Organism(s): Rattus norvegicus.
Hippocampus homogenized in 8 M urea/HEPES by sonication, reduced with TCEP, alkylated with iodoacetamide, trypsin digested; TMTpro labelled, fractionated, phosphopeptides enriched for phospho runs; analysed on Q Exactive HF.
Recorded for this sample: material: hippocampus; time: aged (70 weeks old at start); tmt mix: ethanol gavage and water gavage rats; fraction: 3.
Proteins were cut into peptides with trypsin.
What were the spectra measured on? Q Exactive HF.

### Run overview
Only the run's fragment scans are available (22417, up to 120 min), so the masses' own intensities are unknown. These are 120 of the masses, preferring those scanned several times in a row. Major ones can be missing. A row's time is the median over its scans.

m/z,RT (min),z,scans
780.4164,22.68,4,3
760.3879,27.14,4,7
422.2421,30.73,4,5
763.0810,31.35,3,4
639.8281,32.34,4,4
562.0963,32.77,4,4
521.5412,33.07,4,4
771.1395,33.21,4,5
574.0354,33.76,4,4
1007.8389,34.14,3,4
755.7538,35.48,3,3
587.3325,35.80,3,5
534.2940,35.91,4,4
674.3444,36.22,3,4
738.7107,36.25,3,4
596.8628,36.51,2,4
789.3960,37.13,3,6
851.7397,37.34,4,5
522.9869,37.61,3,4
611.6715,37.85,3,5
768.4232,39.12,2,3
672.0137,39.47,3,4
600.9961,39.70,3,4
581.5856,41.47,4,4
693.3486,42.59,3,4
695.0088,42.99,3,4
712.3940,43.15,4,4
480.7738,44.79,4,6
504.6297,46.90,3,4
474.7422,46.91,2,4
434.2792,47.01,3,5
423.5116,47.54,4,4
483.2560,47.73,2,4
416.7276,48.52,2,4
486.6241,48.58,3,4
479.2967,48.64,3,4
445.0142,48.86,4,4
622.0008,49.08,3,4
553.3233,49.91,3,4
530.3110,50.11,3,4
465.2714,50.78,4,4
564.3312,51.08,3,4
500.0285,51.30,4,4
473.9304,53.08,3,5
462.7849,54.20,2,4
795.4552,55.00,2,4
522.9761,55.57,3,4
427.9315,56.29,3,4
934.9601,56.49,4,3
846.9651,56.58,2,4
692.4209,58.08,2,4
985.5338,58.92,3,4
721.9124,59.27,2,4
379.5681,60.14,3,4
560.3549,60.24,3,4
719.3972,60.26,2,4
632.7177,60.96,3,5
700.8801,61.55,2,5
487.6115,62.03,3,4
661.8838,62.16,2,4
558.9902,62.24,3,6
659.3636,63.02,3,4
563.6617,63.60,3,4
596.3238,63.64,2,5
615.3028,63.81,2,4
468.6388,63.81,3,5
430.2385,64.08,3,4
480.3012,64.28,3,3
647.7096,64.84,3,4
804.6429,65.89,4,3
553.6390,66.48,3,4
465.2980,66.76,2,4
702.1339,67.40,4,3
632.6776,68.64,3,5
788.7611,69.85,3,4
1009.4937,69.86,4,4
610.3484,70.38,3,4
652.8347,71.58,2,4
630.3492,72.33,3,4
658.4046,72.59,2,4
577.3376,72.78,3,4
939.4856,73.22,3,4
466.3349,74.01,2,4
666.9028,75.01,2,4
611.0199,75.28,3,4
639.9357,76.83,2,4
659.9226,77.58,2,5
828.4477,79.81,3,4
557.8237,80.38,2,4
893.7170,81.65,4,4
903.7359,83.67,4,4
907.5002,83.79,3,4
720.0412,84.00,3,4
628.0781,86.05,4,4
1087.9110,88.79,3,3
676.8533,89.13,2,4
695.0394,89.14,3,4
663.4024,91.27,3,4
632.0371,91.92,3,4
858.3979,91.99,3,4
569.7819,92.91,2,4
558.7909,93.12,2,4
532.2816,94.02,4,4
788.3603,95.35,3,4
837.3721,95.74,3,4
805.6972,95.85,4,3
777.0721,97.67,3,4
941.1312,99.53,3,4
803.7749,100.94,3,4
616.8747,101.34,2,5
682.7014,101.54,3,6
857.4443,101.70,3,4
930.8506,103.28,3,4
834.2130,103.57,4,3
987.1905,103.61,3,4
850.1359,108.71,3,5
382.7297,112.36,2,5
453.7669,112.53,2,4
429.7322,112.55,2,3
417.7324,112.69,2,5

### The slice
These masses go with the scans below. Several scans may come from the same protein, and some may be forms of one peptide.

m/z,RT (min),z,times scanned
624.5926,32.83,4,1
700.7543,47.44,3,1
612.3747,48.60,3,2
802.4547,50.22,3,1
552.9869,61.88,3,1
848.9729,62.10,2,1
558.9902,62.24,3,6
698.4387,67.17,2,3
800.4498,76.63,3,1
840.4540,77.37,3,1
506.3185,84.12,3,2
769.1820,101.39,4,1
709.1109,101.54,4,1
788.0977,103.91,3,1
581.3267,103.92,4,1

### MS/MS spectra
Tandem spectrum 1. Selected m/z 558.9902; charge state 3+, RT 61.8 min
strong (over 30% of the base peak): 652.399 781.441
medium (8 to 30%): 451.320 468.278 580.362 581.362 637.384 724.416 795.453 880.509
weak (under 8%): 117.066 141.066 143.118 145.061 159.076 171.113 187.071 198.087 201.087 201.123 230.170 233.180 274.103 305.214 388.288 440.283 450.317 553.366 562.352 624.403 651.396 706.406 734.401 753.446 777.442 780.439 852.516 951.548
First choice: (tmtpro)-YLAEVASGEK(tmtpro) [99%]
Peak identities: 451.320 y1 | 580.362 y2 | 637.384 y3 | 724.416 y4 | 795.453 y5 | 468.278 b1 | 581.362 b2 | 652.399 b3 | 781.441 b4 | 880.509 b5 | 951.548 b6 | 562.352 y2-H2O | 706.406 y4-H2O | 777.442 y5-H2O | 440.283 a1 | 553.366 a2 | 624.403 a3 | 753.446 a4 | 852.516 a5 | 117.066 int SG-CO | 141.066 int AS-H2O | 143.118 int VA-CO | 145.061 int SG | 159.076 int AS | 171.113 int VA | 187.071 int GE | 201.087 int AE | 274.103 int SGE | 305.214 cleaved tag

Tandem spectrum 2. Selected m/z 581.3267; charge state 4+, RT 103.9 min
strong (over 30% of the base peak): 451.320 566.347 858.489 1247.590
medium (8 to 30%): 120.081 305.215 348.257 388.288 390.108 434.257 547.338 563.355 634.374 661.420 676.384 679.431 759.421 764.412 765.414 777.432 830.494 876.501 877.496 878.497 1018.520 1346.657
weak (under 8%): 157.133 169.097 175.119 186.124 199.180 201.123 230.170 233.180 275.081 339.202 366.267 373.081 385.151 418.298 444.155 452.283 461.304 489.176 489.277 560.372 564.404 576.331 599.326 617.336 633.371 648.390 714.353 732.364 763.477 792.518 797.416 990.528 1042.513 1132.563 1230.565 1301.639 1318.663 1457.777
First choice: unassigned

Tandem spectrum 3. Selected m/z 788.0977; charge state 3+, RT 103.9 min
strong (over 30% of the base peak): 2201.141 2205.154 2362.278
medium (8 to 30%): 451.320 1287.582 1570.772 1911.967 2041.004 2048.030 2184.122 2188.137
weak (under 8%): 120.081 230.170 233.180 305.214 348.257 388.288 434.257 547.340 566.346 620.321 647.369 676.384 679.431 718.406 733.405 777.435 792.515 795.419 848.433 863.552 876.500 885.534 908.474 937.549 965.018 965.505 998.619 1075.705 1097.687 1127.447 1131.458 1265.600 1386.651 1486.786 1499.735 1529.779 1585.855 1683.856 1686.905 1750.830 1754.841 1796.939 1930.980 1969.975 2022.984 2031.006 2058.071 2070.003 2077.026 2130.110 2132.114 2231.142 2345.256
First choice: (tmtpro)-ELETVC(cam)NDVLALLDK(tmtpro) + a sodium ion in place of a proton (+21.982 Da) (site open) [90%]
Peak identities: 451.320 y1 | 566.346 y2 | 679.431 y3 | 792.515 y4 | 863.552 y5 | 1075.705 y7 | 1486.786 y10 | 1585.855 y11 | 1686.905 y12 | 908.474 y13²⁺ | 965.018 y14²⁺ | 434.257 b1 | 547.340 b2 | 676.384 b3 | 777.435 b4 | 876.500 b5 | 1287.582 b8 | 1386.651 b9 | 1499.735 b10 | 1570.772 b11 | 1683.856 b12 | 1796.939 b13 | 1911.967 b14 | 2362.278 p | 305.214 cleaved tag

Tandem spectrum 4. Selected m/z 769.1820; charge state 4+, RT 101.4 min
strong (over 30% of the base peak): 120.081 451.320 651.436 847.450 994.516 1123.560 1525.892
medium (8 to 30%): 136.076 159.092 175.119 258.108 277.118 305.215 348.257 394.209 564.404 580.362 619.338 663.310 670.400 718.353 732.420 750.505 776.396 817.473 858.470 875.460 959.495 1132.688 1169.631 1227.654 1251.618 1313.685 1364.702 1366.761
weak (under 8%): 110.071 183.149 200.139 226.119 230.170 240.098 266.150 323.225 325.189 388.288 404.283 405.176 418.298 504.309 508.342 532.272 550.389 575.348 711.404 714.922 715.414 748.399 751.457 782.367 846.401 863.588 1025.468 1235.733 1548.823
First choice: (tmtpro)-AQDLDFEQLLAPPAQGPDLVSLK(tmtpro) [99%]
Peak identities: 451.320 y1 | 564.404 y2 | 651.436 y3 | 750.505 y4 | 863.588 y5 | 1132.688 y8 | 714.922 y11²⁺ | 1525.892 y12 | 504.309 b2 | 619.338 b3 | 732.420 b4 | 847.450 b5 | 994.516 b6 | 1123.560 b7 | 1251.618 b8 | 1364.702 b9 | 1548.823 b11 | 348.257 a1 | 240.098 int EQ-H2O | 258.108 int EQ | 266.150 int APP | 277.118 int FE | 394.209 int PPAQ | 405.176 int FEQ | 120.081 imm F | 305.215 cleaved tag

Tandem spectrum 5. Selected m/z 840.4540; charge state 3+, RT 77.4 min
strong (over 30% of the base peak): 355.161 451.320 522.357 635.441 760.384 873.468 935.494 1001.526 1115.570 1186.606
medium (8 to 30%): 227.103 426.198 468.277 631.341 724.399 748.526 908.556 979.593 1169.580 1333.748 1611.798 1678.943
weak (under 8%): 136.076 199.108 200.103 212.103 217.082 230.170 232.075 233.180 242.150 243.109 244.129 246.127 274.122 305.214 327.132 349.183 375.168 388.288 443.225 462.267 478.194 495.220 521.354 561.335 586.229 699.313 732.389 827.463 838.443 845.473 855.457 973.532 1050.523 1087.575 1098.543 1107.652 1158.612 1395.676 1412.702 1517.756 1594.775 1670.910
First choice: (tmtpro)-YYEIQNAPEQAC(cam)LLAK(tmtpro) [99%]
Peak identities: 451.320 y1 | 522.357 y2 | 635.441 y3 | 748.526 y4 | 908.556 y5 | 979.593 y6 | 1107.652 y7 | 1333.748 y9 | 468.277 b1 | 631.341 b2 | 760.384 b3 | 873.468 b4 | 1001.526 b5 | 1115.570 b6 | 1186.606 b7 | 1412.702 b9 | 1611.798 b11 | 855.457 b4-H2O | 1098.543 b6-NH3 | 1169.580 b7-NH3 | 1395.676 b9-NH3 | 1594.775 b11-NH3 | 732.389 a3 | 845.473 a4 | 973.532 a5 | 1087.575 a6 | 1158.612 a7 | 199.108 int PE-CO | 200.103 int QA | 227.103 int PE | 232.075 int AC(cam) | 242.150 int IQ | 243.109 int QN | 246.127 int C(cam)L-CO | 274.122 int C(cam)L | 355.161 int PEQ | 426.198 int APEQ | 586.229 int PEQAC(cam) | 699.313 int PEQAC(cam)L | 136.076 imm Y | 305.214 cleaved tag

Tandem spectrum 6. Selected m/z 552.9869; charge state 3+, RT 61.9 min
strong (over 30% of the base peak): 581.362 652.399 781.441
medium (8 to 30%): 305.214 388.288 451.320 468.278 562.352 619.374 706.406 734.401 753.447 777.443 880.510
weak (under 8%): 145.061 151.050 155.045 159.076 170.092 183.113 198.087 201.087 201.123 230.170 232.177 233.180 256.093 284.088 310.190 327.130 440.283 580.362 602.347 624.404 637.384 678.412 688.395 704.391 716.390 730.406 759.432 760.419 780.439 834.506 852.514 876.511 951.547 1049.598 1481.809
First choice: no reliable match

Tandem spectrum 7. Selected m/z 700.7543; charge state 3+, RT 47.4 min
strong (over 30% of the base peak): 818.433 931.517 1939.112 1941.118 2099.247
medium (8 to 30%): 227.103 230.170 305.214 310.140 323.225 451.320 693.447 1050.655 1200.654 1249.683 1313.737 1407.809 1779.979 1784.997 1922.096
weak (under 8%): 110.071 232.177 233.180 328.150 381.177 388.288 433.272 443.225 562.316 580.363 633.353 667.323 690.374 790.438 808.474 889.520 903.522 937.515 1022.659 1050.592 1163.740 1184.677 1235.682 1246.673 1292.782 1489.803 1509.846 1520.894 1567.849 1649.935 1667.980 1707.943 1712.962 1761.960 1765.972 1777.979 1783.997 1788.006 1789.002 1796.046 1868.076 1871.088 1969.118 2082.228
First choice: (tmtpro)-QK(tmtpro)GQLEDLEK(tmtpro) [99%]
Peak identities: 451.320 y1 | 580.363 y2 | 693.447 y3 | 808.474 y4 | 937.515 y5 | 1050.592 y6 | 1235.682 y8 | 1667.980 y9 | 433.272 b1 | 1050.655 b4 | 1163.740 b5 | 1292.782 b6 | 1407.809 b7 | 1520.894 b8 | 1649.935 b9 | 1022.659 a4 | 305.214 cleaved tag

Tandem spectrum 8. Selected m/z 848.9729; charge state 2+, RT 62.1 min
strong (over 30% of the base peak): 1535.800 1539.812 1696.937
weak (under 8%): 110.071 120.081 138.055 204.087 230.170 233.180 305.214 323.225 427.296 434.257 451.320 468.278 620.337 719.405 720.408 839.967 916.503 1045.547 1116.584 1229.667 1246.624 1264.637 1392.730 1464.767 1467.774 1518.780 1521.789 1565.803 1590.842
First choice: (tmtpro)-YLAEVASGEK(tmtpro) with a sodium ion in place of a proton (+21.982 Da) (unlocalised) [40%]
Peak identities: 451.320 y1 | 916.503 y6 | 1045.547 y7 | 1116.584 y8 | 1229.667 y9 | 468.278 b1 | 1246.624 b9 | 839.967 p-H2O²⁺ | 1696.937 p | 305.214 cleaved tag

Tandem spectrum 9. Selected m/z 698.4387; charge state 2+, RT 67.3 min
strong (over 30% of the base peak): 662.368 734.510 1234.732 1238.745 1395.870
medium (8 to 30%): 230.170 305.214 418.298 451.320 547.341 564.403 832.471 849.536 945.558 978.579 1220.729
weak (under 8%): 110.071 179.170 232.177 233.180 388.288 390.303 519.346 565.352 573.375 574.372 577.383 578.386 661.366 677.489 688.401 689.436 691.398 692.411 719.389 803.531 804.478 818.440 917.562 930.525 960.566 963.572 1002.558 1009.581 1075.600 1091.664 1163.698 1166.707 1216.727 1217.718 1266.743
First choice: (tmtpro)-LEDLGLK(tmtpro) [60%] / (tmtpro)-LEDGLLK(tmtpro) [35%]
Two adjacent residues could be the other way round.
Peak identities under the best match: 451.320 y1 | 564.403 y2 | 734.510 y4 | 849.536 y5 | 978.579 y6 | 418.298 b1 | 547.341 b2 | 662.368 b3 | 832.471 b5 | 945.558 b6 | 960.566 y6-H2O | 390.303 a1 | 519.346 a2 | 804.478 a5 | 917.562 a6 | 689.436 p-H2O²⁺ | 1395.870 p | 305.214 cleaved tag

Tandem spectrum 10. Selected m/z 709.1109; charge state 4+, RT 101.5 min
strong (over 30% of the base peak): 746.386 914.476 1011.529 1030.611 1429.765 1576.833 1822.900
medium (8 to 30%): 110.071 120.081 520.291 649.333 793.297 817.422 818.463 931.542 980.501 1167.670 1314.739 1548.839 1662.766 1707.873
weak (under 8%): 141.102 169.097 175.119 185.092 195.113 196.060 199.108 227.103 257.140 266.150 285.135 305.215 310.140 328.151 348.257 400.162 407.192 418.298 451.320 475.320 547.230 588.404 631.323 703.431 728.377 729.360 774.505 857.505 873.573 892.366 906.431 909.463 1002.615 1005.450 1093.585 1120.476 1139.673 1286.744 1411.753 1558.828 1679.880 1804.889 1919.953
First choice: (tmtpro)-LGIDDLVHFDFMDPPAPETLMR [99%]
Peak identities: 175.119 y1 | 520.291 y4 | 649.333 y5 | 746.386 y6 | 817.422 y7 | 914.476 y8 | 1011.529 y9 | 418.298 b1 | 475.320 b2 | 588.404 b3 | 703.431 b4 | 818.463 b5 | 931.542 b6 | 1030.611 b7 | 1167.670 b8 | 1314.739 b9 | 1429.765 b10 | 1576.833 b11 | 1707.873 b12 | 1822.900 b13 | 1919.953 b14 | 631.323 y5-H2O | 728.377 y6-H2O | 729.360 y6-NH3 | 1411.753 b10-H2O | 1558.828 b11-H2O | 1804.889 b13-H2O | 1002.615 a7 | 1139.673 a8 | 1286.744 a9 | 1548.839 a11 | 1679.880 a12 | 141.102 int PA-CO | 169.097 int PA | 195.113 int PP | 199.108 int PE-CO | 227.103 int PE | 257.140 int HF-CO | 266.150 int PPA | 285.135 int HF | 310.140 int DPP | 328.151 int PET | 400.162 int HFD | 547.230 int HFDF | 110.071 imm H | 120.081 imm F | 305.215 cleaved tag

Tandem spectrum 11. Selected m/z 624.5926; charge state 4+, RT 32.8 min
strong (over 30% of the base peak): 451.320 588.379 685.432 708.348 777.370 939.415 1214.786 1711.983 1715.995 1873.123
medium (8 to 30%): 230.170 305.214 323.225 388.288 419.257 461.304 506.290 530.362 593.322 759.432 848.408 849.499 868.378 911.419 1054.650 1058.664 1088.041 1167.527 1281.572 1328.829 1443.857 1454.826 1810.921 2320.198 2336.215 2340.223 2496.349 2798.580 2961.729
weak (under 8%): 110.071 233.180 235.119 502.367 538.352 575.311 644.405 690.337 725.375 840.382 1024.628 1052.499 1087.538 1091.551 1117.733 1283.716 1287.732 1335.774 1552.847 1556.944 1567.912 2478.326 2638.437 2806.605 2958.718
First choice: (tmtpro)-NSSDC(cam)AIDNPK(tmtpro)PHK(tmtpro) [99%]
Peak identities: 451.320 y1 | 588.379 y2 | 685.432 y3 | 1117.733 y4 | 1214.786 y5 | 1328.829 y6 | 1443.857 y7 | 1556.944 y8 | 419.257 b1 | 506.290 b2 | 593.322 b3 | 708.348 b4 | 868.378 b5 | 939.415 b6 | 1052.499 b7 | 1167.527 b8 | 1281.572 b9 | 1810.921 b11 | 575.311 b3-H2O | 690.337 b4-H2O | 840.382 a5 | 911.419 a6 | 235.119 int PH | 502.367 int PK(tmtpro)-CO | 530.362 int PK(tmtpro) | 644.405 int NPK(tmtpro) | 759.432 int DNPK(tmtpro) | 110.071 imm H | 305.214 cleaved tag

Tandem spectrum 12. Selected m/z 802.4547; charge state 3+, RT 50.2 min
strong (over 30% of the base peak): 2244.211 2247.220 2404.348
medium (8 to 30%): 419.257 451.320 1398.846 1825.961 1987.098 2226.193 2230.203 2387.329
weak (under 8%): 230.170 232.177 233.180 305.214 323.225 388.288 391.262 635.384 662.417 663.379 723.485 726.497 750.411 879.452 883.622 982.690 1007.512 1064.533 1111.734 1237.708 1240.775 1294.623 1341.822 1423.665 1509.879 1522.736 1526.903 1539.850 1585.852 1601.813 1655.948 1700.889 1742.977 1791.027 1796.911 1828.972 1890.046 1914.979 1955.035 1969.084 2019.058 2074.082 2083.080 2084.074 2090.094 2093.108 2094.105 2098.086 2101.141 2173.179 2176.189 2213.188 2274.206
First choice: (tmtpro)-NPFSEQGTEEVK(tmtpro)K(tmtpro) [99%]
Peak identities: 451.320 y1 | 883.622 y2 | 982.690 y3 | 1111.734 y4 | 1240.775 y5 | 1341.822 y6 | 1398.846 y7 | 1526.903 y8 | 1655.948 y9 | 1742.977 y10 | 1890.046 y11 | 1987.098 y12 | 419.257 b1 | 663.379 b3 | 750.411 b4 | 879.452 b5 | 1007.512 b6 | 1064.533 b7 | 1294.623 b9 | 1423.665 b10 | 1522.736 b11 | 1955.035 b12 | 1509.879 y8-NH3 | 1969.084 y12-H2O | 391.262 a1 | 635.384 a3 | 305.214 cleaved tag

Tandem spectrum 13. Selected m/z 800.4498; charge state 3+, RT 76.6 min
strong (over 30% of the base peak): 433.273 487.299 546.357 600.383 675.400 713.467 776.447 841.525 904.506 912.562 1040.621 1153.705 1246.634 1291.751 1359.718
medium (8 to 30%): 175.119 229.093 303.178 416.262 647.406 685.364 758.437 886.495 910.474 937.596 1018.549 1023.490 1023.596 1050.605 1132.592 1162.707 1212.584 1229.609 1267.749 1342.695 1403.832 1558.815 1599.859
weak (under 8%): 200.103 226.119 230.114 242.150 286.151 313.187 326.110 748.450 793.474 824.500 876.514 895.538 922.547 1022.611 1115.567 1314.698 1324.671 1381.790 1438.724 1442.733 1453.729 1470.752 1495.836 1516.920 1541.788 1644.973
First choice: (tmtpro)-QLETQNNNLQAQILALQR [99%]
Peak identities: 175.119 y1 | 303.178 y2 | 416.262 y3 | 487.299 y4 | 600.383 y5 | 713.467 y6 | 841.525 y7 | 912.562 y8 | 1040.621 y9 | 1153.705 y10 | 1267.749 y11 | 1381.790 y12 | 1495.836 y13 | 433.273 b1 | 546.357 b2 | 675.400 b3 | 776.447 b4 | 904.506 b5 | 1018.549 b6 | 1132.592 b7 | 1246.634 b8 | 1359.718 b9 | 1558.815 b11 | 286.151 y2-NH3 | 824.500 y7-NH3 | 895.538 y8-NH3 | 1023.596 y9-NH3 | 758.437 b4-H2O | 886.495 b5-H2O | 1115.567 b7-NH3 | 1229.609 b8-NH3 | 1342.695 b9-NH3 | 1470.752 b10-NH3 | 1541.788 b11-NH3 | 647.406 a3 | 748.450 a4 | 876.514 a5 | 200.103 int QA | 229.093 int NN | 230.114 int TQ | 242.150 int LQ | 313.187 int LQA

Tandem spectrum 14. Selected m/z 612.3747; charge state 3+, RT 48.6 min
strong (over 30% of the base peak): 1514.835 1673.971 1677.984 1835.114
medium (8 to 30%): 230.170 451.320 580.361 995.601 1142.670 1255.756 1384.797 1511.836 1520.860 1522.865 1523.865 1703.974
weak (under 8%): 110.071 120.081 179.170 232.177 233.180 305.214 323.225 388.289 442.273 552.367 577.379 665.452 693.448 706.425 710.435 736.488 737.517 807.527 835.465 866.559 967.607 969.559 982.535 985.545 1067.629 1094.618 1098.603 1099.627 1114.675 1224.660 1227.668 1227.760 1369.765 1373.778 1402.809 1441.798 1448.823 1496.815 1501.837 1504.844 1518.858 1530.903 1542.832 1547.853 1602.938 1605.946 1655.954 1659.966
First choice: (tmtpro)-K(tmtpro)EEFIEK(tmtpro) [99%]
Peak identities: 451.320 y1 | 580.361 y2 | 693.448 y3 | 969.559 y5 | 1098.603 y6 | 737.517 b1 | 866.559 b2 | 995.601 b3 | 1142.670 b4 | 1255.756 b5 | 1384.797 b6 | 967.607 a3 | 1114.675 a4 | 1227.760 a5 | 1835.114 p | 120.081 imm F | 305.214 cleaved tag

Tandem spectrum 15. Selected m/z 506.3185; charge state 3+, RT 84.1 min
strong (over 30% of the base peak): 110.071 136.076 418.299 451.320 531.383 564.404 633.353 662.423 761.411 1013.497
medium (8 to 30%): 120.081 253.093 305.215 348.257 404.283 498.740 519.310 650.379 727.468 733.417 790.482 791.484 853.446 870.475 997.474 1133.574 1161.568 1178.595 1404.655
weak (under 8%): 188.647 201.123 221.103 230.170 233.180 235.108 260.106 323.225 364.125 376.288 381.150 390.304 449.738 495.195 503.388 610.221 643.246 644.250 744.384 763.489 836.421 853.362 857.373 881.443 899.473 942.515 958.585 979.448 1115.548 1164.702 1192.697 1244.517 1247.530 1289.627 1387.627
First choice: (tmtpro)-LIMQYLK(tmtpro) [99%]
Peak identities: 451.320 y1 | 564.404 y2 | 727.468 y3 | 418.299 b1 | 531.383 b2 | 662.423 b3 | 790.482 b4 | 390.304 a1 | 503.388 a2 | 136.076 imm Y | 305.215 cleaved tag

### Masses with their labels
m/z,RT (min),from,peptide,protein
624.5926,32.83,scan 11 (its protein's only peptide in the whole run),(tmtpro)-NSSDC(cam)AIDNPK(tmtpro)PHK(tmtpro),Atrx (rests on one peptide)
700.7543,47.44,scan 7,(tmtpro)-QK(tmtpro)GQLEDLEK(tmtpro),Ccdc88a
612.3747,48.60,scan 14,(tmtpro)-K(tmtpro)EEFIEK(tmtpro),Ccdc88a
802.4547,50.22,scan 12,(tmtpro)-NPFSEQGTEEVK(tmtpro)K(tmtpro),Ccdc88a
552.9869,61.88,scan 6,unassigned,-
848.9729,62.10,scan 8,(tmtpro)-YLAEVASGEK(tmtpro) + a sodium ion in place of a proton (+21.982 Da) (site open) (only a guess),"Ywhah, if the peptide is right"
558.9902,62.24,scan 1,(tmtpro)-YLAEVASGEK(tmtpro),Ywhah
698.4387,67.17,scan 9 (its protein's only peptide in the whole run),(tmtpro)-LEDLGLK(tmtpro) (uncertain),"Piezo2, if the peptide is right (rests on one peptide)"
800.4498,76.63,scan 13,(tmtpro)-QLETQNNNLQAQILALQR,Ccdc88a
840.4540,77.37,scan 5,(tmtpro)-YYEIQNAPEQAC(cam)LLAK(tmtpro),Ywhah
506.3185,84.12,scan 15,(tmtpro)-LIMQYLK(tmtpro),Smu1
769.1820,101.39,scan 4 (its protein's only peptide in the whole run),(tmtpro)-AQDLDFEQLLAPPAQGPDLVSLK(tmtpro),Paat (rests on one peptide)
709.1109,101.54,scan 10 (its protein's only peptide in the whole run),(tmtpro)-LGIDDLVHFDFMDPPAPETLMR,Dhx15 (rests on one peptide)
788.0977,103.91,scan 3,(tmtpro)-ELETVC(cam)NDVLALLDK(tmtpro) + a sodium ion in place of a proton (+21.982 Da) (site open),Ywhah
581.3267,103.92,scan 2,unassigned,-

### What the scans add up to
- Scans 1, 3 and 5: 3 peptides of 14-3-3 protein eta (Ywhah, P68511). These scans cover residues 92-106, 133-142 and 183-198 of its 246 residues. Scan 8 may belong here too.
- Scans 7, 12, 13 and 14: 4 peptides of Coiled coil domain containing 88A (Ccdc88a, A0ABK0LW68). These scans cover residues 111-123, 138-144, 1071-1088 and 1208-1217 of its 2016 residues.